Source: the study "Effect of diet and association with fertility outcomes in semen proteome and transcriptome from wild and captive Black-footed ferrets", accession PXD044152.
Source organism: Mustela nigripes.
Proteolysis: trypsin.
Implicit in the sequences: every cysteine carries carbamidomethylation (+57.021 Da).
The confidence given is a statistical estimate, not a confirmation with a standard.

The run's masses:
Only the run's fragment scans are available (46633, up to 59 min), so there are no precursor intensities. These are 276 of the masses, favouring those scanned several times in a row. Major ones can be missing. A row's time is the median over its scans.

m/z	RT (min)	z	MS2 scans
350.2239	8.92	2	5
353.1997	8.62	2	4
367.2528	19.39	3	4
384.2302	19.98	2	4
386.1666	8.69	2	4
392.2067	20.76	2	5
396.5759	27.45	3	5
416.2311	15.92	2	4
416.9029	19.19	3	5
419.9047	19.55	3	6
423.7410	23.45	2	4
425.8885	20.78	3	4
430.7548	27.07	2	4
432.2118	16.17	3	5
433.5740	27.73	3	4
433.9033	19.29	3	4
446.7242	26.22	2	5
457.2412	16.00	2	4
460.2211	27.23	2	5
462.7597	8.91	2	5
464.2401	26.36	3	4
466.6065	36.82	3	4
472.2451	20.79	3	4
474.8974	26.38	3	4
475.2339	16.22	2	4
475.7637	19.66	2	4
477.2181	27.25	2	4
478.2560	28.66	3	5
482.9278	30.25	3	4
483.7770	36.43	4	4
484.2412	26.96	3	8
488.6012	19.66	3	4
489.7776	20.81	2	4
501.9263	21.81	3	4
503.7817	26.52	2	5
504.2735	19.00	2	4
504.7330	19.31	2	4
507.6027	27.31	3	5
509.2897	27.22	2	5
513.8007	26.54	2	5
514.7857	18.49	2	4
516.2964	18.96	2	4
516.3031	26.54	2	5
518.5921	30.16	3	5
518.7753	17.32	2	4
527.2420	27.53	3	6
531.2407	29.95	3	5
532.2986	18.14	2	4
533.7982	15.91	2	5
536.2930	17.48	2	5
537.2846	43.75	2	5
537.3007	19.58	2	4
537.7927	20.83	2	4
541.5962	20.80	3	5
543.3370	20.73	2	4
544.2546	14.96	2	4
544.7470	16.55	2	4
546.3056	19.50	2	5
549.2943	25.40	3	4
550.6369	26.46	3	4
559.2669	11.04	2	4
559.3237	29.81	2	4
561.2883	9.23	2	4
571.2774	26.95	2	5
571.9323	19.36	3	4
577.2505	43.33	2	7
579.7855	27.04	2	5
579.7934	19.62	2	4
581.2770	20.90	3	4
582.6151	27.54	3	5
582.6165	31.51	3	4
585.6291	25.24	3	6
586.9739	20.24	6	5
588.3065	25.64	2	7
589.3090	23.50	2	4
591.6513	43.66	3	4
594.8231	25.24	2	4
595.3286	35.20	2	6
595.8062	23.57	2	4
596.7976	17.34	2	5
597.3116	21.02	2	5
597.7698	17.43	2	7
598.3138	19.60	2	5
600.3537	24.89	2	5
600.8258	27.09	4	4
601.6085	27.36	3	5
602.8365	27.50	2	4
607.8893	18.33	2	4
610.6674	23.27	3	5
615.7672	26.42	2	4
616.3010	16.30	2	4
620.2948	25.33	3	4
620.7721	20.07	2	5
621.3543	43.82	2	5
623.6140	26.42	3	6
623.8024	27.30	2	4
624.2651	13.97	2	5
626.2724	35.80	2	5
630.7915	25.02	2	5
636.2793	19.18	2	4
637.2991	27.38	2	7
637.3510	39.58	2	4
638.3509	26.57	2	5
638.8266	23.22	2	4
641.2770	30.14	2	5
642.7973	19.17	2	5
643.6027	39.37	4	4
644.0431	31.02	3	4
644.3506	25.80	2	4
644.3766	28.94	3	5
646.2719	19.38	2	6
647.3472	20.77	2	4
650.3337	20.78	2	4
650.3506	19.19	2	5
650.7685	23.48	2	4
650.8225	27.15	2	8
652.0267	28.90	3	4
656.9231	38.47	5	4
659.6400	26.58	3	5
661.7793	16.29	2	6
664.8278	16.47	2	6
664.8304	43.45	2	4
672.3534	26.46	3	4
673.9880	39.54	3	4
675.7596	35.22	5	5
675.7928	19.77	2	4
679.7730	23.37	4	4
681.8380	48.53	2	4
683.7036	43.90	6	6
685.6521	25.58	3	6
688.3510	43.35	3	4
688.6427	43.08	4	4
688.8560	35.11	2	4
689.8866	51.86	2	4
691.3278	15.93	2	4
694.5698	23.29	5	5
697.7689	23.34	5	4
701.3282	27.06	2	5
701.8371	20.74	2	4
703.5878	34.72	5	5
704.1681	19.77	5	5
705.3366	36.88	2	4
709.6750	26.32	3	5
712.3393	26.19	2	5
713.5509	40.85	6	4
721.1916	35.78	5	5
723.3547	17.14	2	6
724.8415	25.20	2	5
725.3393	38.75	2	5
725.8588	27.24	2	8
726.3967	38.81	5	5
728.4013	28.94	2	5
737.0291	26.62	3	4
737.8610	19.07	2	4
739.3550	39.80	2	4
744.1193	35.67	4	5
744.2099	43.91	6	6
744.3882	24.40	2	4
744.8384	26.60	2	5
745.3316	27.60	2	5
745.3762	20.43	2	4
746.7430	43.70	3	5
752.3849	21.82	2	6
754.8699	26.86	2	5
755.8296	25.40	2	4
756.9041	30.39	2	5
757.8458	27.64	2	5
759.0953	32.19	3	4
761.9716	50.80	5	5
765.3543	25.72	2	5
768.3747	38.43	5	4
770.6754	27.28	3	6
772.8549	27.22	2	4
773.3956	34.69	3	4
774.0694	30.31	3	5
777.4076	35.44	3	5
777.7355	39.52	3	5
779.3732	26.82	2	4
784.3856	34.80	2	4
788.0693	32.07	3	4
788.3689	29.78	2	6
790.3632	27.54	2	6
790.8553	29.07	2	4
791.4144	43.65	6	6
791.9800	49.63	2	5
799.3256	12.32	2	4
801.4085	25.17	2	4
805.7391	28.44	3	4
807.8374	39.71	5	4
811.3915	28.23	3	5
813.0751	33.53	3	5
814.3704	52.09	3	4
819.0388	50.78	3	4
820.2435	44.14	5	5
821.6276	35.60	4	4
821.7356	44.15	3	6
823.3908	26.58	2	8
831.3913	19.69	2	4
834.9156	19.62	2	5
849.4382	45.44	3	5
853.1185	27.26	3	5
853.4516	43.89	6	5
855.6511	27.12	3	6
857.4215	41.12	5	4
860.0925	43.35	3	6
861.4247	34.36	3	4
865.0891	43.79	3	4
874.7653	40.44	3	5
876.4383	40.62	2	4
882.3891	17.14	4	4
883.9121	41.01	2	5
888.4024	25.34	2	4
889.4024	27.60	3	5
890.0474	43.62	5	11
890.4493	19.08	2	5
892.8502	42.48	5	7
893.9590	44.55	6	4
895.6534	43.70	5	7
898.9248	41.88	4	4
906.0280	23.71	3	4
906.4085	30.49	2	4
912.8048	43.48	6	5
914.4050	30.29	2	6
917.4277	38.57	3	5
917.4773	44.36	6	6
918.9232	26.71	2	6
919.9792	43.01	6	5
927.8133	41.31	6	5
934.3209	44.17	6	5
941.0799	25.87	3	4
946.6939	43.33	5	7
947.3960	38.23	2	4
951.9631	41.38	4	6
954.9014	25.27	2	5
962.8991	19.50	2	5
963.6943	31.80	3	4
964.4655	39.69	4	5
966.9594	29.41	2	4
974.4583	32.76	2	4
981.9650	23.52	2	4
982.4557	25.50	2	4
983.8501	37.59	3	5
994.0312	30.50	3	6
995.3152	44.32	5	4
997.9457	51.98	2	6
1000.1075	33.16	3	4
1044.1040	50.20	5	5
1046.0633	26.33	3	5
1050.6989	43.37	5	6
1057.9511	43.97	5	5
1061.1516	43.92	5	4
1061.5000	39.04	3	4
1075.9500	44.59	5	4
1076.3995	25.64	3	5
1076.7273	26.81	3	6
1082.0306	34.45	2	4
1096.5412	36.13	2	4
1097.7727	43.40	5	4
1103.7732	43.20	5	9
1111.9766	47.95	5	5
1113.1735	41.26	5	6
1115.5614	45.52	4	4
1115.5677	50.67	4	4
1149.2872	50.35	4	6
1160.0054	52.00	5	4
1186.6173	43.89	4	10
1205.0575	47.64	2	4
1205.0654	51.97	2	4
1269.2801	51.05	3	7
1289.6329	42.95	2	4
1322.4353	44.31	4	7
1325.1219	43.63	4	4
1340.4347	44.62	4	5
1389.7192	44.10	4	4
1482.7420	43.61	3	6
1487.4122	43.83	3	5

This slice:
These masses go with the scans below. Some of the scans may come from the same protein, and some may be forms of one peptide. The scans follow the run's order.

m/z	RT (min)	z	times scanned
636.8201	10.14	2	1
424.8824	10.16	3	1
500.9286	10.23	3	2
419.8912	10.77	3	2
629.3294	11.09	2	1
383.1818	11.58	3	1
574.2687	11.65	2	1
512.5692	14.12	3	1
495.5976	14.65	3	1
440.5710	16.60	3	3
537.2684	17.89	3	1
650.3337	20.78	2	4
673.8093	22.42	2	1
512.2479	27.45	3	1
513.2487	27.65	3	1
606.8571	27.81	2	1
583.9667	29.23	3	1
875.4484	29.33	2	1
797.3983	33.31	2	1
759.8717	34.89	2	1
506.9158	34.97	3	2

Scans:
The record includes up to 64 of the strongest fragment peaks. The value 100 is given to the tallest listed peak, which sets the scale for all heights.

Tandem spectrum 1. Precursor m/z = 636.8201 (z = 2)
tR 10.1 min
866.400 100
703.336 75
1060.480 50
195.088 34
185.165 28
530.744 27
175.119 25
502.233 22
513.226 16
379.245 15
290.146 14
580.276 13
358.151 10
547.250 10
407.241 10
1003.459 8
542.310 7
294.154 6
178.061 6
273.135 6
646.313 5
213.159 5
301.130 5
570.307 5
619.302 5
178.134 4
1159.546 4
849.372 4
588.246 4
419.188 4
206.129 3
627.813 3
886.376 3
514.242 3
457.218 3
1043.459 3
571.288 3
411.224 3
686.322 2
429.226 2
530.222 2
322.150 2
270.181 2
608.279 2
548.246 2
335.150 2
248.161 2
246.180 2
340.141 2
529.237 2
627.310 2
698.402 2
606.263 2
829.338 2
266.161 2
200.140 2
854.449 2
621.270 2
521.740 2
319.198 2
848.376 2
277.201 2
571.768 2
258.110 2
Ion assignments:
- y1, 175.119
- a2, 185.165
- int. GH, 195.088
- b2, 213.159
- int. QE, 258.110
- b3, 270.181
- int. HY-28, 273.135
- y2, 290.146
- int. VGH, 294.154
- int. HY, 301.130
- int. GHY, 358.151
- a4, 379.245
- b4, 407.241
- y3, 419.188
- int. VGHY, 457.218
- y8^2+, 502.233
- y9-18^2+, 521.740
- y4-18, 529.237
- y4-17, 530.222
- y9^2+, 530.744
- a5, 542.310
- y4, 547.250
- b5, 570.307
- y10-17^2+, 571.768
- y10^2+, 580.276
- precursor-18^2+, 627.813
- y5, 646.313
- y6, 703.336
- y7-17, 849.372
- b8, 854.449
- y7, 866.400
- y8, 1003.459
- y9-17, 1043.459
- y9, 1060.480
- y10, 1159.546
Ranked matches:
  LVGHYGVQEDR: firm, 99%
Source protein: Transmembrane protein 210 (TMEM210, A0A8U0NG08, Mustela putorius)

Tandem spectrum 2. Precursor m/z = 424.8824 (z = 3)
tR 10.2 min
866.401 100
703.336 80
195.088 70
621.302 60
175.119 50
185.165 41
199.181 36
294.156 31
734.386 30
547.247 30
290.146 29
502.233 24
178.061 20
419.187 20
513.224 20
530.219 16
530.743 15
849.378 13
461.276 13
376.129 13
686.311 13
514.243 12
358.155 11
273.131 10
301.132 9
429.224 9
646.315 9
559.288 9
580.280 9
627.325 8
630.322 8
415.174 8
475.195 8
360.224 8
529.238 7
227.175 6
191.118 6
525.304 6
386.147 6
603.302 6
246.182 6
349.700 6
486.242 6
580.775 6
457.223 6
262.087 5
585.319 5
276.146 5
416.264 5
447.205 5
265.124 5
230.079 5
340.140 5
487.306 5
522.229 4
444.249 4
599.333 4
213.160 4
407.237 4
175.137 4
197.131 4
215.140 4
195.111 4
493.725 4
The same neutral mass as scan 1, in a different charge state and at about the same time. Shared peaks include that scan's y3, y4, y5, y6, y7, y8^2+, y9^2+ and y10^2+.
Ion assignments:
- y1, 175.119
- a2, 185.165
- int. GH, 195.088
- b2, 213.160
- y4-18^2+, 265.124
- y2, 290.146
- int. VGH, 294.156
- int. HY, 301.132
- b4, 407.237
- int. GHYG, 415.174
- y3, 419.187
- int. VGHY, 457.223
- y8^2+, 502.233
- y9-17^2+, 522.229
- y4-18, 529.238
- y4-17, 530.219
- y9^2+, 530.743
- y4, 547.247
- y10^2+, 580.280
- a6, 599.333
- b6, 627.325
- y5, 646.315
- y6-17, 686.311
- y6, 703.336
- y7-17, 849.378
- y7, 866.401
Ranked matches:
  LVGHYGVQEDR: firm, 99%
Source protein: Transmembrane protein 210 (TMEM210, A0A8U0NG08, Mustela putorius)

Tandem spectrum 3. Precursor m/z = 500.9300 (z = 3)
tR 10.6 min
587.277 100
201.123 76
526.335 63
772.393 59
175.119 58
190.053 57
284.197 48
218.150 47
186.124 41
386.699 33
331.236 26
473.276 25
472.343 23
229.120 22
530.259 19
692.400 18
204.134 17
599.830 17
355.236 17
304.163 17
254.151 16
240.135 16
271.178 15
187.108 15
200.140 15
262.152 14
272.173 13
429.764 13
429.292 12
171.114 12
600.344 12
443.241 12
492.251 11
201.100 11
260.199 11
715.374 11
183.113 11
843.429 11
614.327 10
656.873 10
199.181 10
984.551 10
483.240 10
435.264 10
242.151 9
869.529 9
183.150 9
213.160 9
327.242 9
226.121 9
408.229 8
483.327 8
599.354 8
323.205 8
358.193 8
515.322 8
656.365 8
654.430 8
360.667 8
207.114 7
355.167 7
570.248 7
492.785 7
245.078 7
Ion assignments:
- y2-18, 186.124
- y2-17, 187.108
- b1, 190.053
- y2, 204.134
- y8^2+, 435.264
- y5, 526.335
- y11^2+, 599.830
- y6, 654.430
- y12^2+, 656.365
- y8, 869.529
- y9, 984.551
Ranked matches:
  (+42.01)-M(+15.99)LDVDSQKPPKGK: firm, 99%
Source protein: Cytochrome c oxidase subunit (COX6B2, M3Y833, Mustela putorius)

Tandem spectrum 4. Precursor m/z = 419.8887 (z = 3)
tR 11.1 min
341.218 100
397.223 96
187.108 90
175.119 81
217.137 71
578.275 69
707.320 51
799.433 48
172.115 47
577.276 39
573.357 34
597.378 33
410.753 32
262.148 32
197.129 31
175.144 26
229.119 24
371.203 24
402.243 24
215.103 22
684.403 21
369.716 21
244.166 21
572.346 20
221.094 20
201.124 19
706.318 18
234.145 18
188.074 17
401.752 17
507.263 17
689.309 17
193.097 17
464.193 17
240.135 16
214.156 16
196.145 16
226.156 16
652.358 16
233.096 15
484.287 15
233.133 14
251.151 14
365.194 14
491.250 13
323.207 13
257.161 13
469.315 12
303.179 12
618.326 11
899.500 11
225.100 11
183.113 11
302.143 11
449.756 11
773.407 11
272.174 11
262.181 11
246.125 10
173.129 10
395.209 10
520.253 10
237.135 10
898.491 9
Ion assignments:
- a2, 217.137
- y2-18, 226.156
- y2, 244.166
- y3-18, 323.207
- y3, 341.218
- y8^2+, 449.756
- y4, 469.315
- y9^2+, 507.263
- y5, 597.378
- y6, 684.403
- y7, 799.433
- y8, 898.491
Ranked matches:
  MLDVDSQKPPK: firm, 99%
Source protein: Cytochrome c oxidase subunit (COX6B2, M3Y833, Mustela putorius)

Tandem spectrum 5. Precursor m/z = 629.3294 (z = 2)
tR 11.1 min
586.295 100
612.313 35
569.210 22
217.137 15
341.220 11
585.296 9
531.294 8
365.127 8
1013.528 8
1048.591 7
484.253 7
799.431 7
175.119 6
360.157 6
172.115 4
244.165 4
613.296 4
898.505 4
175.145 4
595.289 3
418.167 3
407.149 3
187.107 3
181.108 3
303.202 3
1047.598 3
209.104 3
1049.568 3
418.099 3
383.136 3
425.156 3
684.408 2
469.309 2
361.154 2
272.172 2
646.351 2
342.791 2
Same neutral mass as scan 4, at another charge and at about the same time. Recurring here: that scan's y2, y3, y4, y6, y7 and y8.
Ion assignments:
- a2, 217.137
- y2, 244.165
- y3, 341.220
- b3, 360.157
- y4, 469.309
- y6, 684.408
- y7, 799.431
- y8, 898.505
- y9, 1013.528
Ranked matches:
  MLDVDSQKPPK: firm, 99%
Source protein: Cytochrome c oxidase subunit (COX6B2, M3Y833, Mustela putorius)

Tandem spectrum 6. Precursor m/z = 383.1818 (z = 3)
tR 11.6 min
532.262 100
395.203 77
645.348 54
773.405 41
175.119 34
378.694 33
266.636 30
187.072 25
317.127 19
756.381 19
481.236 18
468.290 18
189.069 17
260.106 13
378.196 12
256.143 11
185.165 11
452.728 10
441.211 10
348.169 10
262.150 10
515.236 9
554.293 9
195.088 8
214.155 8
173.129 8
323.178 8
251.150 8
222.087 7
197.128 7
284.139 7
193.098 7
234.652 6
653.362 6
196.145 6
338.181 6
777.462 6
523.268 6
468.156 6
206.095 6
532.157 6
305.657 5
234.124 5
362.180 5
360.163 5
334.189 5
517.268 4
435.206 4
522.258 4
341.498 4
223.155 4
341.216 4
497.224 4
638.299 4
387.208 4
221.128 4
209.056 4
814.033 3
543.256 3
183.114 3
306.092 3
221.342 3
Ion assignments:
- y1, 175.119
- b2, 187.072
- int. GM, 189.069
- int. HG, 195.088
- int. LH-28, 223.155
- int. LH, 251.150
- int. MQ, 260.106
- y4^2+, 266.636
- int. GMQ, 317.127
- y5^2+, 323.178
- y2, 338.181
- y6-17^2+, 378.694
- y6^2+, 387.208
- y3, 395.203
- y7^2+, 452.728
- y8^2+, 481.236
- y4-17, 515.236
- y4, 532.262
- y5, 645.348
- y6-17, 756.381
- y6, 773.405
Ranked matches:
  DAGMQLHGYR: firm, 99%
Source protein: Aspartate aminotransferase (GOT2, M3Y0H1, Mustela putorius)

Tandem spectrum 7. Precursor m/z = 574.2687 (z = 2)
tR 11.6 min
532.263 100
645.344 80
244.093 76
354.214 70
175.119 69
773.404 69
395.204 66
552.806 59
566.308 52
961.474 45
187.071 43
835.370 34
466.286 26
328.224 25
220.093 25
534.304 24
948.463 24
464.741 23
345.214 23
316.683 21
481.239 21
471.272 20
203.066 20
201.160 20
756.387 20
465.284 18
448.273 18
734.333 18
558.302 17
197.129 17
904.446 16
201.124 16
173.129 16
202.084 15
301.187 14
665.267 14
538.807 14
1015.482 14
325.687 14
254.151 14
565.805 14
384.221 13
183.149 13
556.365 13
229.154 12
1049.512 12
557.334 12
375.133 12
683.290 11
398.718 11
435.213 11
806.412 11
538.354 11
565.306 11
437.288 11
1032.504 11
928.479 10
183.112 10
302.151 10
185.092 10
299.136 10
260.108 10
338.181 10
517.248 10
The same neutral mass as scan 6, in a different charge state and at about the same time. Recurring here: that scan's b2, y1, y2, y3, y4, y5, y6 and y8^2+.
Ion assignments:
- y1, 175.119
- b2, 187.071
- b3, 244.093
- int. MQ, 260.108
- y2, 338.181
- b4, 375.133
- y3, 395.204
- y8^2+, 481.239
- y4, 532.263
- y5, 645.344
- y6, 773.404
- y7, 904.446
- y8, 961.474
- y9-17, 1015.482
- y9, 1032.504
Ranked matches:
  DAGMQLHGYR: firm, 99%
Source protein: Aspartate aminotransferase (GOT2, M3Y0H1, Mustela putorius)

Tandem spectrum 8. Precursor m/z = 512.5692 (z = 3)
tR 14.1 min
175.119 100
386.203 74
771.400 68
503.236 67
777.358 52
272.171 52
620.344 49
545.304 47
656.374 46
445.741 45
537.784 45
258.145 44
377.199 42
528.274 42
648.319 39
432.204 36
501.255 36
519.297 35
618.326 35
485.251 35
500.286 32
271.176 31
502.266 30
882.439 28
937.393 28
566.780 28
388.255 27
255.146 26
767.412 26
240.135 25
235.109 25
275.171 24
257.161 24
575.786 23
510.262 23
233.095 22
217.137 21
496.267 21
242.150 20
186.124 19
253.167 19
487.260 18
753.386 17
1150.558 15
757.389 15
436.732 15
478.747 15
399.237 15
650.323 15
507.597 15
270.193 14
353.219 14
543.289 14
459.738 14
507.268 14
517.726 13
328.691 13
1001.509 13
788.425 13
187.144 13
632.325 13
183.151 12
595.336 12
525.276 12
Ion assignments:
- y1, 175.119
- b2, 186.124
- b3-18, 255.146
- y3, 485.251
- b5, 502.266
- y7^2+, 517.726
- y4, 648.319
- y5, 777.358
- y6, 937.393
Ranked matches:
  GKSTQPCEYYFR: firm, 99%
Source protein: Cytochrome c oxidase subunit (COX6B2, M3Y833, Mustela putorius)

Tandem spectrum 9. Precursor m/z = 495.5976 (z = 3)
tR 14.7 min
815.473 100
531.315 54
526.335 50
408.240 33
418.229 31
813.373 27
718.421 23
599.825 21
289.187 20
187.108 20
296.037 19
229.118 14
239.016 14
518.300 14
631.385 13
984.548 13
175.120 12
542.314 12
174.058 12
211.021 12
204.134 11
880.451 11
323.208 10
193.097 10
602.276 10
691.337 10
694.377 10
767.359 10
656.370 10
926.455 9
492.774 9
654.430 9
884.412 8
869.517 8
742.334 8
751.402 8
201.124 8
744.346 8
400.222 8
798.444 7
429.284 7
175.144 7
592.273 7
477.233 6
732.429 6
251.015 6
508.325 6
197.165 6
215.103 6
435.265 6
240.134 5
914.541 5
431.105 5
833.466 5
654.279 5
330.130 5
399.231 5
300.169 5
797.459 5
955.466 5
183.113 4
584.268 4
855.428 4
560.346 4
Compared with scan 3, the neutral mass is about 16.00 Da lighter. The peaks in common include that scan's y2, y5, y6, y8, y8^2+, y9, y11^2+ and y12^2+. Shifted by that mass: that scan's b1 to 174.058.
Ion assignments:
- b1, 174.058
- y2-17, 187.108
- y2, 204.134
- int. KPP, 323.208
- int. DVD, 330.130
- y11^3+, 400.222
- y4, 429.284
- y8^2+, 435.265
- y9^2+, 492.774
- y5, 526.335
- y10^2+, 542.314
- y11^2+, 599.825
- y6, 654.430
- y12^2+, 656.370
- y8, 869.517
- y9, 984.548
Ranked matches:
  (+42.01)-MLDVDSQKPPKGK: firm, 99%
Source protein: Cytochrome c oxidase subunit (COX6B2, M3Y833, Mustela putorius)
Probably mixed in: AAAGTKEDPNLVPSITNKR [z=4] - y1 175.120, y5 631.385, y6 718.421, y7 815.473, y8 914.541

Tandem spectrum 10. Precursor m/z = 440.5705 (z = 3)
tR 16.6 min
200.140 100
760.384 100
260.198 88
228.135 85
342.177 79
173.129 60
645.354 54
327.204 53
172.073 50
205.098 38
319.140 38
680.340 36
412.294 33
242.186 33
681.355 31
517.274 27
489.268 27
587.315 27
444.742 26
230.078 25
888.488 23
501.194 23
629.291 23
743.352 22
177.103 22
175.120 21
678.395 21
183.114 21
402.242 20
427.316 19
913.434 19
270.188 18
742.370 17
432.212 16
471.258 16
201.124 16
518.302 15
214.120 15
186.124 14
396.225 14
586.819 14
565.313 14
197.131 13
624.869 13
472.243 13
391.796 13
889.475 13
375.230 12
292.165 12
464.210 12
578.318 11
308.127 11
Ion assignments:
- a2, 177.103
- b2, 205.098
- y2-18, 242.186
- y2, 260.198
- b3, 319.140
- y3, 375.230
- y8^2+, 444.742
- y4-18, 471.258
- y4-17, 472.243
- y4, 489.268
- y11^2+, 586.819
- y6, 645.354
- y7-18, 742.370
- y7-17, 743.352
- y7, 760.384
- y8, 888.488
Ranked matches:
  FGNLKN(+0.98)GVNDIK: firm, 99%
Source protein: cAMP-dependent protein kinase catalytic subunit alpha (PRKACA, A0A8U0MLM2, Mustela putorius)

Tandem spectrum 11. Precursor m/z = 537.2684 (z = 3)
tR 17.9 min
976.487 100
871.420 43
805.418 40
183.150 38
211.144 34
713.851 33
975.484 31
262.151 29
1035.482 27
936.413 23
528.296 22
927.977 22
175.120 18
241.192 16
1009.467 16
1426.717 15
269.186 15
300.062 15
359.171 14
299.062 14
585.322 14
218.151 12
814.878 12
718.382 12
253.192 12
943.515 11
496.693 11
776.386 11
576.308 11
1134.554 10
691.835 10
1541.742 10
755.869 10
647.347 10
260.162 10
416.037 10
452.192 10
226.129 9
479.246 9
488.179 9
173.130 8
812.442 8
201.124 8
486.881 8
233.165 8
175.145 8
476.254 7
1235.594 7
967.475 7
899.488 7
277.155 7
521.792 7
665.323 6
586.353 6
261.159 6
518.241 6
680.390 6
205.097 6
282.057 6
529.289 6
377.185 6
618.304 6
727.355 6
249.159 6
Ion assignments:
- y2-17, 201.124
- y2, 218.151
- b5, 476.254
- y9^2+, 518.241
- y11^2+, 618.304
- y12^2+, 691.835
- y13^2+, 727.355
- y14^2+, 755.869
- y7, 776.386
- y8, 936.413
- y9, 1035.482
- y10, 1134.554
- y11, 1235.594
Ranked matches:
  VGAFTVVCKDADEAK: firm, 99%
Source protein: Aspartate aminotransferase (GOT2, M3Y0H1, Mustela putorius)

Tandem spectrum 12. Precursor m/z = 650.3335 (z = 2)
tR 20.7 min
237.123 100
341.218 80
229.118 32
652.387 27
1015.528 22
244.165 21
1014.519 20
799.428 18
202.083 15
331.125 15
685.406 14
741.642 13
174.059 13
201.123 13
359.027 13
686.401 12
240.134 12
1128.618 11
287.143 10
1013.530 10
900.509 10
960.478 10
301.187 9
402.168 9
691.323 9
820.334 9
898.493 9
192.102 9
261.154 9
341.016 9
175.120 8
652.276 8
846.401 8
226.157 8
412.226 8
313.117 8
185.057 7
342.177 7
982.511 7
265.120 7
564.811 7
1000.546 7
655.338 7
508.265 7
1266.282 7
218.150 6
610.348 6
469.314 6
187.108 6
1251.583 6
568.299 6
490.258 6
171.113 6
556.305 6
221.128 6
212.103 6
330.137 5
Against scan 4, this peptide measures about 42.01 Da heavier. Recurring here: that scan's y2, y3, y4, y7 and y8.
Ion assignments:
- b1, 174.059
- y2, 244.165
- b2, 287.143
- int. DSQ-18, 313.117
- int. DSQ, 331.125
- y3, 341.218
- b3, 402.168
- y4, 469.314
- y7, 799.428
- y8, 898.493
- y9, 1013.530
Ranked matches:
  (+42.01)-MLDVDSQKPPK: firm, 99%
Source protein: Cytochrome c oxidase subunit (COX6B2, M3Y833, Mustela putorius)

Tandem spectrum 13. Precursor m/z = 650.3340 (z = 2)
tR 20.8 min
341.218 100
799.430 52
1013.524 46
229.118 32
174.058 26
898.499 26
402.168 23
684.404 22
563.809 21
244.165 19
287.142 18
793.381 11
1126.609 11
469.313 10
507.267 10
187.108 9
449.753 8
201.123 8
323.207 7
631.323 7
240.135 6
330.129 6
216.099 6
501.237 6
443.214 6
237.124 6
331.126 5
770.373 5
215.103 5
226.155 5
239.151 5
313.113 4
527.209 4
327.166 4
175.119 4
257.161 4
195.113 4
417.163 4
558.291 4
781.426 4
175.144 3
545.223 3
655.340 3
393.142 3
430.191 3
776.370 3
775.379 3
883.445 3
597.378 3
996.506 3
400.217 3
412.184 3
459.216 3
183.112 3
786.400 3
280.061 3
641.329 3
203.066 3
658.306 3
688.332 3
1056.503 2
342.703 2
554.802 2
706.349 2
The same precursor as scan 12 and at about the same time. The peaks in common include that scan's b2, b3, y2, y3, y4, y7, y8 and y9.
Ion assignments:
- b1, 174.058
- int. DV-28, 187.108
- int. PP, 195.113
- int. LD-28, 201.123
- int. DS, 203.066
- int. DV, 215.103
- int. SQ, 216.099
- y2-18, 226.155
- int. LD, 229.118
- y2, 244.165
- int. QK, 257.161
- b2, 287.142
- int. DSQ-18, 313.113
- y3-18, 323.207
- int. DVD, 330.129
- int. DSQ, 331.126
- y3, 341.218
- y6^2+, 342.703
- y7^2+, 400.217
- b3, 402.168
- int. DVDS, 417.163
- int. VDSQ, 430.191
- int. LDVD, 443.214
- y8^2+, 449.753
- int. DSQK, 459.216
- y4, 469.313
- b4, 501.237
- y9^2+, 507.267
- y10-18^2+, 554.802
- y10^2+, 563.809
- precursor-18^2+, 641.329
- y6, 684.404
- y7-18, 781.426
- y7, 799.430
- y8, 898.499
- y9-17, 996.506
- y9, 1013.524
- b9, 1056.503
- y10, 1126.609
Ranked matches:
  (+42.01)-MLDVDSQKPPK: firm, 99%
Source protein: Cytochrome c oxidase subunit (COX6B2, M3Y833, Mustela putorius)

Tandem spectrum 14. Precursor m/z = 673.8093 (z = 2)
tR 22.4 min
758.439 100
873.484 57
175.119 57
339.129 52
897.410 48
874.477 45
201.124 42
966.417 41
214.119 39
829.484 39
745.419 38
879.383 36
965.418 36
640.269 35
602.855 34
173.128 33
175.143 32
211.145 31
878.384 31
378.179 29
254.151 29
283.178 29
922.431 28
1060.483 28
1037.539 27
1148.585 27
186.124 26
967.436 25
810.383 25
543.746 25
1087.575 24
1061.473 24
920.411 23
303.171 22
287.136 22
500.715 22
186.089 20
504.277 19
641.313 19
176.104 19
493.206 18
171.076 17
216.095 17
Ion assignments:
- y2-17, 201.124
- b3, 287.136
- y3, 378.179
- y4, 493.206
- y5, 640.269
- y7, 810.383
- y8, 897.410
- y9, 1060.483
Ranked matches:
  TGQYSGIFDCAK: good, 85%
  other: speculative, 15%
Source protein: Mitochondrial adenyl nucleotide antiporter SLC25A24 (SLC25A24, M3XLZ1, Mustela putorius)

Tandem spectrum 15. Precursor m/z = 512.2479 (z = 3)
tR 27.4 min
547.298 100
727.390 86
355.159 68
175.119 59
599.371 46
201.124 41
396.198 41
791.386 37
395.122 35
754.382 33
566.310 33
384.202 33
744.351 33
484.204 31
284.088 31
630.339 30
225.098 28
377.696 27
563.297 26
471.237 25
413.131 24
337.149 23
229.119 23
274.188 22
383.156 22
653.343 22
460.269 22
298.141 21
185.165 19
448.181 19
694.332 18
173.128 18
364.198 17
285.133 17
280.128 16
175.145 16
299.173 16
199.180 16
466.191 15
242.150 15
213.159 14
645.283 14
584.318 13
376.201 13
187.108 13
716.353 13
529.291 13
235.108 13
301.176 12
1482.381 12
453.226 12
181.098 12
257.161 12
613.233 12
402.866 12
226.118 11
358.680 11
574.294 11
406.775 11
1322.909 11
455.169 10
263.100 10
Ion assignments:
- y1, 175.119
- y2-17, 257.161
- y2, 274.188
- y6-64^2+, 364.198
- b3, 384.202
- y6^2+, 396.198
- b4-18, 453.226
- y3, 460.269
- b4, 471.237
- y4-18, 529.291
- y4, 547.298
- b5-18, 566.310
- b5, 584.318
- y5-64, 630.339
- y5, 694.332
- a6, 716.353
- y6-64, 727.390
- b6, 744.351
- y6, 791.386
Ranked matches:
  VFHSLCPM(+15.99)SWVR: firm, 99%
Source protein: Cytochrome c oxidase subunit (COX6B2, M3Y833, Mustela putorius)

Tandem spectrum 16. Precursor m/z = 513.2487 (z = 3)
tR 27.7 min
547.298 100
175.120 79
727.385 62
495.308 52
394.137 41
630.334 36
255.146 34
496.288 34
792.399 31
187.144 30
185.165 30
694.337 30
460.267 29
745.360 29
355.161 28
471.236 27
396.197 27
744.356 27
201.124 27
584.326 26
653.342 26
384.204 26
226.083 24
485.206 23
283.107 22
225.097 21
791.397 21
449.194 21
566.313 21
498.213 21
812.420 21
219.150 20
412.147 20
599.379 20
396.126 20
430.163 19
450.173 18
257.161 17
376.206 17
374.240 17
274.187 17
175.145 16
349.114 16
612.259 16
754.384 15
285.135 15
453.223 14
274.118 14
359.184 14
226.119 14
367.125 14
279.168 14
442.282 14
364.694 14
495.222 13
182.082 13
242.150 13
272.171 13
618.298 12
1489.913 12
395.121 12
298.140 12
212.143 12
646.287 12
Ion assignments:
- y1, 175.120
- a2, 219.150
- y2-17, 257.161
- y2, 274.187
- b3, 384.204
- y6^2+, 396.197
- b4-18, 453.223
- y3, 460.267
- b4, 471.236
- int. HSLC, 498.213
- y4, 547.298
- b5-18, 566.313
- b5, 584.326
- y5-64, 630.334
- y5, 694.337
- b6, 744.356
- b6 isotope, 745.360
- y6, 791.397
- y6 isotope, 792.399
Ranked matches:
  VFHSLCPM(+15.99)SWVR as its M+3 isotope: firm, 99%
Source protein: Cytochrome c oxidase subunit (COX6B2, M3Y833, Mustela putorius)

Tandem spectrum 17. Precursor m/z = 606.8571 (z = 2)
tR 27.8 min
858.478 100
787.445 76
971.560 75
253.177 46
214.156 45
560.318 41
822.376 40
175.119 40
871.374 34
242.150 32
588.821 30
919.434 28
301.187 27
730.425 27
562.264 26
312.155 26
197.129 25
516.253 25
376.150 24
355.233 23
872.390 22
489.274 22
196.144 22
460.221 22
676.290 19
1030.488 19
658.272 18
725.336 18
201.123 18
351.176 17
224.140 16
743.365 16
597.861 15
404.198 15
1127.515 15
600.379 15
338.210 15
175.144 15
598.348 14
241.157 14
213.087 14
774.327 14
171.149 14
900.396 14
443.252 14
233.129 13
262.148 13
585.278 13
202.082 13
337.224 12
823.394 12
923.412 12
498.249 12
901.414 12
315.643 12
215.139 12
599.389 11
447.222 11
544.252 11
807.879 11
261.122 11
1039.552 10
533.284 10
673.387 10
Ion assignments:
- y1, 175.119
- a2, 214.156
- b2-18, 224.140
- b2, 242.150
- y2, 262.148
- b3-18, 337.224
- b3-17, 338.210
- b3, 355.233
- y5, 489.274
- y6, 560.318
- precursor-18^2+, 597.861
- precursor-17^2+, 598.348
- y7, 673.387
- y8, 730.425
- y9, 787.445
- y10, 858.478
- y11, 971.560
Ranked matches:
  QLLAGGIAGAVSR: firm, 99%
Source protein: Mitochondrial adenyl nucleotide antiporter SLC25A24 (SLC25A24, M3XLZ1, Mustela putorius)

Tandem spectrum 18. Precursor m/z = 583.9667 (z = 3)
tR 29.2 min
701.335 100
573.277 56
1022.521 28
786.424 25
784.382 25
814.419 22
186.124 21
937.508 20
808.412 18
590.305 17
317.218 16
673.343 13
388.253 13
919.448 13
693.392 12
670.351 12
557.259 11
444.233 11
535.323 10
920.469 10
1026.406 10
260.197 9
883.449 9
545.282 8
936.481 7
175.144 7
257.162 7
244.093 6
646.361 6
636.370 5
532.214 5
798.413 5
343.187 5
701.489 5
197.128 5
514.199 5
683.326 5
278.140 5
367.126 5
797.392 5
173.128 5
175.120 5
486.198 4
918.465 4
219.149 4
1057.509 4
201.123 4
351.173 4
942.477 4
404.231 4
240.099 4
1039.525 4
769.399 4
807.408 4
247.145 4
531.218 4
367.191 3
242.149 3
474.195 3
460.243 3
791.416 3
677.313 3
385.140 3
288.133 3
Ion assignments:
- int. GK, 186.124
- int. QI, 242.149
- int. QN(+0.98), 244.093
- int. AGK, 257.162
- y2, 260.197
- b4-18^2+, 278.140
- int. WT, 288.133
- y3, 317.218
- b2, 343.187
- b5^2+, 351.173
- y4, 388.253
- int. FAGK, 404.231
- b3, 444.233
- y5, 535.323
- a4, 545.282
- b4, 573.277
- y6, 636.370
- a5, 673.343
- b5-18, 683.326
- y7, 693.392
- b5, 701.335
- a6, 786.424
- y14^2+, 797.392
- y8, 808.412
- b6, 814.419
- y9-18, 918.465
- y9-17, 919.448
- y9, 936.481
- b7, 942.477
- b8, 1057.509
Ranked matches:
  RWTEQIQN(+0.98)GTFAGKI: firm, 99%
Source protein: Cytochrome c oxidase subunit (COX6B2, M3Y833, Mustela putorius)

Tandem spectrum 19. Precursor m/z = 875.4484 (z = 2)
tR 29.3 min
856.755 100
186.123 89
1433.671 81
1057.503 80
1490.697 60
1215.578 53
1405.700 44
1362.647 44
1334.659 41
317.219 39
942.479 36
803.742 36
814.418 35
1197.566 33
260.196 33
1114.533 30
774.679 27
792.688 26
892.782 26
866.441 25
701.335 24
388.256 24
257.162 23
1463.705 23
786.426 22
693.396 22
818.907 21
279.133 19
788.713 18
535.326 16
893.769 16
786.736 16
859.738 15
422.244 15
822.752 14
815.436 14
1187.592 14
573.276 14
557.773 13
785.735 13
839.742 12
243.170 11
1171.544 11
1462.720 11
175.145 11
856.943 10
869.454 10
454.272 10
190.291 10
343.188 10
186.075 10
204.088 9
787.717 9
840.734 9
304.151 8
Same neutral mass as scan 18, at another charge and at about the same time. Shared peaks include scan 18's b6, b7, b8, y2, y3, y4, y5 and y7.
Ion assignments:
- int. GK, 186.123
- y2-17, 243.170
- int. AGK, 257.162
- y2, 260.196
- y3, 317.219
- b2, 343.188
- y4, 388.256
- y5, 535.326
- b9^2+, 557.773
- b4, 573.276
- y7, 693.396
- b5, 701.335
- a6, 786.426
- b6, 814.418
- precursor-18^2+, 866.441
- b7, 942.479
- b8, 1057.503
- b9, 1114.533
- b10-18, 1197.566
- b10, 1215.578
- a11, 1334.659
- b11, 1362.647
- b12, 1433.671
- b13, 1490.697
Ranked matches:
  RWTEQIQN(+0.98)GTFAGKI: firm, 99%
Source protein: Cytochrome c oxidase subunit (COX6B2, M3Y833, Mustela putorius)

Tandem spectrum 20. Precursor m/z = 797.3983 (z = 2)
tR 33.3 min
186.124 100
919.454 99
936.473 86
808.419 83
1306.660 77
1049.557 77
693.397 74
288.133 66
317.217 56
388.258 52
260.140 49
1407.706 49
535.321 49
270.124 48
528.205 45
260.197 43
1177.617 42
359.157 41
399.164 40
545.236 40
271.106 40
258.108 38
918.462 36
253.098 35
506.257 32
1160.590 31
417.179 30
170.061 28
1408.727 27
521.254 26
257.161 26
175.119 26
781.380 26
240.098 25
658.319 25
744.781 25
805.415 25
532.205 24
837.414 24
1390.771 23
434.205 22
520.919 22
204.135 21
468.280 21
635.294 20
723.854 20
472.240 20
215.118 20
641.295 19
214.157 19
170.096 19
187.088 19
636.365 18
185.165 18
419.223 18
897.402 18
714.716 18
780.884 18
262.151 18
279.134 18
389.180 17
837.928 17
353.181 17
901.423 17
Relative to scan 18, this peptide measures about 156.10 Da lighter. Recurring here: scan 18's y2, y3, y4, y5, y6, y7, y8 and y9. Shifted by that mass: scan 18's b3 to 288.133 (b2 here), b4 to 417.179 (b3 here), b5 to 545.236 (b4 here), b6 to 658.319 (b5 here).
Ion assignments:
- int. GK, 186.124
- int. EQ-18, 240.098
- int. AGK, 257.161
- int. EQ, 258.108
- a2, 260.140
- y2, 260.197
- b2-18, 270.124
- b2, 288.133
- y3, 317.217
- int. TEQ, 359.157
- y4, 388.258
- a3, 389.180
- b3-18, 399.164
- b3, 417.179
- int. TEQI, 472.240
- b4-17, 528.205
- y5, 535.321
- b4, 545.236
- y6, 636.365
- b5-17, 641.295
- b5, 658.319
- y7, 693.397
- y8, 808.419
- y9-18, 918.462
- y9-17, 919.454
- y9, 936.473
- y10, 1049.557
- y11-17, 1160.590
- y11, 1177.617
- y12, 1306.660
- y13, 1407.706
Ranked matches:
  WTEQIQN(+0.98)GTFAGKI: firm, 99%
Source protein: Cytochrome c oxidase subunit (COX6B2, M3Y833, Mustela putorius)

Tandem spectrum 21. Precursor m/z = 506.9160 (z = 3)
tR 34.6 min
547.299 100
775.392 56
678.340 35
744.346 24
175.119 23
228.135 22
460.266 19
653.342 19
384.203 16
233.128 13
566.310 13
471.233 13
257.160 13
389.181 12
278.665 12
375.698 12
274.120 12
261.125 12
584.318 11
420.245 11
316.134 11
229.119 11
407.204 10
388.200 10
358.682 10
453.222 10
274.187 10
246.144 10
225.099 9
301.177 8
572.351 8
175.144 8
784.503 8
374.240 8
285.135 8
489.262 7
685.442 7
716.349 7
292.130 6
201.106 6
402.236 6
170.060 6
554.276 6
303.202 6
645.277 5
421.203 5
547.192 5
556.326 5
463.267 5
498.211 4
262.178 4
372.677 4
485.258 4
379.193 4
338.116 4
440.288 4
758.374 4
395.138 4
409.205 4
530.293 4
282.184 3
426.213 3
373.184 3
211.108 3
Compared with scan 15, this peptide measures about 16.00 Da lighter. Shared peaks include scan 15's b3, b4, b5, b6, y1, y2, y3 and y4. Moved by the same mass, divided by the ion's charge: scan 15's y5 to 678.340, y6 to 775.392, y6^2+ to 388.200.
Ion assignments:
- y1, 175.119
- int. HS, 225.099
- y2-17, 257.160
- int. LC, 274.120
- y2, 274.187
- int. FH, 285.135
- int. PMS, 316.134
- b6^2+, 372.677
- int. SWV, 373.184
- y6-18^2+, 379.193
- b3, 384.203
- y6^2+, 388.200
- b7^2+, 421.203
- b4-18, 453.222
- y3, 460.266
- b4, 471.233
- int. HSLC, 498.211
- y4, 547.299
- a5, 556.326
- b5-18, 566.310
- b5, 584.318
- y5, 678.340
- a6, 716.349
- b6, 744.346
- y6-17, 758.374
- y6, 775.392
Ranked matches:
  VFHSLCPMSWVR: firm, 99%
Source protein: Cytochrome c oxidase subunit (COX6B2, M3Y833, Mustela putorius)

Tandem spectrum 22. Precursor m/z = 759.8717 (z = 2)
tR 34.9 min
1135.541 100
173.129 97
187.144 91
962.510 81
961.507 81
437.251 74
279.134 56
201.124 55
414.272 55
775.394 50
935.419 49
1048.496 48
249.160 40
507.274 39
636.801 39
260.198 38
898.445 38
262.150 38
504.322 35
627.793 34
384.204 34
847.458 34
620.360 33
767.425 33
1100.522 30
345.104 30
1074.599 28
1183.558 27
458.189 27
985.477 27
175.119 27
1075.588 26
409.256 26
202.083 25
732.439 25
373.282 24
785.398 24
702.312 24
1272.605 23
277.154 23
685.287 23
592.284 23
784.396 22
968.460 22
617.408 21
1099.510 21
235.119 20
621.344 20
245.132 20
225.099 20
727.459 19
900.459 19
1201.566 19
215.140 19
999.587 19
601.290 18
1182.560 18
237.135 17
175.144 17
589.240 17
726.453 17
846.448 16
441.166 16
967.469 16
Same neutral mass as scan 21, at another charge and at about the same time. Shared peaks include scan 21's b3, y1 and y6.
Ion assignments:
- y1, 175.119
- b3, 384.204
- y10-18^2+, 627.793
- y10^2+, 636.801
- y6, 775.394
- y7, 935.419
- y8, 1048.496
- y9, 1135.541
- y10, 1272.605
Ranked matches:
  VFHSLCPMSWVR: firm, 99%
Source protein: Cytochrome c oxidase subunit (COX6B2, M3Y833, Mustela putorius)

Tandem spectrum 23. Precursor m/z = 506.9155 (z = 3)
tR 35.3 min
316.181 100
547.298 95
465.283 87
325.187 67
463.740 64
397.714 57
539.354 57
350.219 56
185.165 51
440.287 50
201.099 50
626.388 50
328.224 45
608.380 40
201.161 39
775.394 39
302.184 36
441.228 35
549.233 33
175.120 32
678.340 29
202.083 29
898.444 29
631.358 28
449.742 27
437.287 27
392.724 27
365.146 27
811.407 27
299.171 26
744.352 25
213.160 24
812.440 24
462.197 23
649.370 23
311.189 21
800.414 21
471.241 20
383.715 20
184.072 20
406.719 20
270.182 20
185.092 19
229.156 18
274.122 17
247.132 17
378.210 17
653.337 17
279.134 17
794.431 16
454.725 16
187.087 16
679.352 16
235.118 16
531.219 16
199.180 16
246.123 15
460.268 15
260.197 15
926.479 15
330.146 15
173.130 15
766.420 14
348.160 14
Same precursor as scan 21. The peaks in common include scan 21's b4, b6, y1, y3, y4, y5 and y6.
Ion assignments:
- y1, 175.120
- y3, 460.268
- b4, 471.241
- y4, 547.298
- y5, 678.340
- b6, 744.352
- y6, 775.394
Ranked matches:
  VFHSLCPMSWVR: good, 90%
Source protein: Cytochrome c oxidase subunit (COX6B2, M3Y833, Mustela putorius)

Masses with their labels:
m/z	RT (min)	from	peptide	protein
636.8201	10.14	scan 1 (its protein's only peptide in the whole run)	LVGHYGVQEDR	TMEM210 (rests on one peptide)
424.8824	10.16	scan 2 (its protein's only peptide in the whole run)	LVGHYGVQEDR	TMEM210 (rests on one peptide)
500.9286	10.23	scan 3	(+42.01)-M(+15.99)LDVDSQKPPKGK	COX6B2
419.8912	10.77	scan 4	MLDVDSQKPPK	COX6B2
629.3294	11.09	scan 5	MLDVDSQKPPK	COX6B2
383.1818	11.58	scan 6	DAGMQLHGYR	GOT2
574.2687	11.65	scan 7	DAGMQLHGYR	GOT2
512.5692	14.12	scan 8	GKSTQPCEYYFR	COX6B2
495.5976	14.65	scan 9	(+42.01)-MLDVDSQKPPKGK	COX6B2
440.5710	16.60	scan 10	FGNLKN(+0.98)GVNDIK	PRKACA
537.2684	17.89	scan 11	VGAFTVVCKDADEAK	GOT2
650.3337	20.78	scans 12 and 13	(+42.01)-MLDVDSQKPPK	COX6B2
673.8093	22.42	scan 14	TGQYSGIFDCAK	SLC25A24
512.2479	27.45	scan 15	VFHSLCPM(+15.99)SWVR	COX6B2
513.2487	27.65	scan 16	VFHSLCPM(+15.99)SWVR as its M+3 isotope	COX6B2
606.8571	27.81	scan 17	QLLAGGIAGAVSR	SLC25A24
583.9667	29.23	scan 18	RWTEQIQN(+0.98)GTFAGKI	COX6B2
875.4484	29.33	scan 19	RWTEQIQN(+0.98)GTFAGKI	COX6B2
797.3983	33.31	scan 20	WTEQIQN(+0.98)GTFAGKI	COX6B2
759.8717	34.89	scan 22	VFHSLCPMSWVR	COX6B2
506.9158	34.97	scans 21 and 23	VFHSLCPMSWVR	COX6B2

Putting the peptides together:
- Scans 3, 4, 5, 8, 9, 12, 13, 15, 16, 18, 19, 20, 21, 22 and 23: 6 peptides of Cytochrome c oxidase subunit (COX6B2, M3Y833, Mustela putorius). These scans cover residues 1-13 and 50-88 of its 88 residues.
- Scans 6, 7 and 11: 2 peptides of Aspartate aminotransferase (GOT2, M3Y0H1, Mustela putorius). These scans cover residues 171-180 and 288-302 of its 430 residues.
- Scans 14 and 17: 2 peptides of Mitochondrial adenyl nucleotide antiporter SLC25A24 (SLC25A24, M3XLZ1, Mustela putorius). These scans cover residues 197-209 and 321-332 of its 495 residues.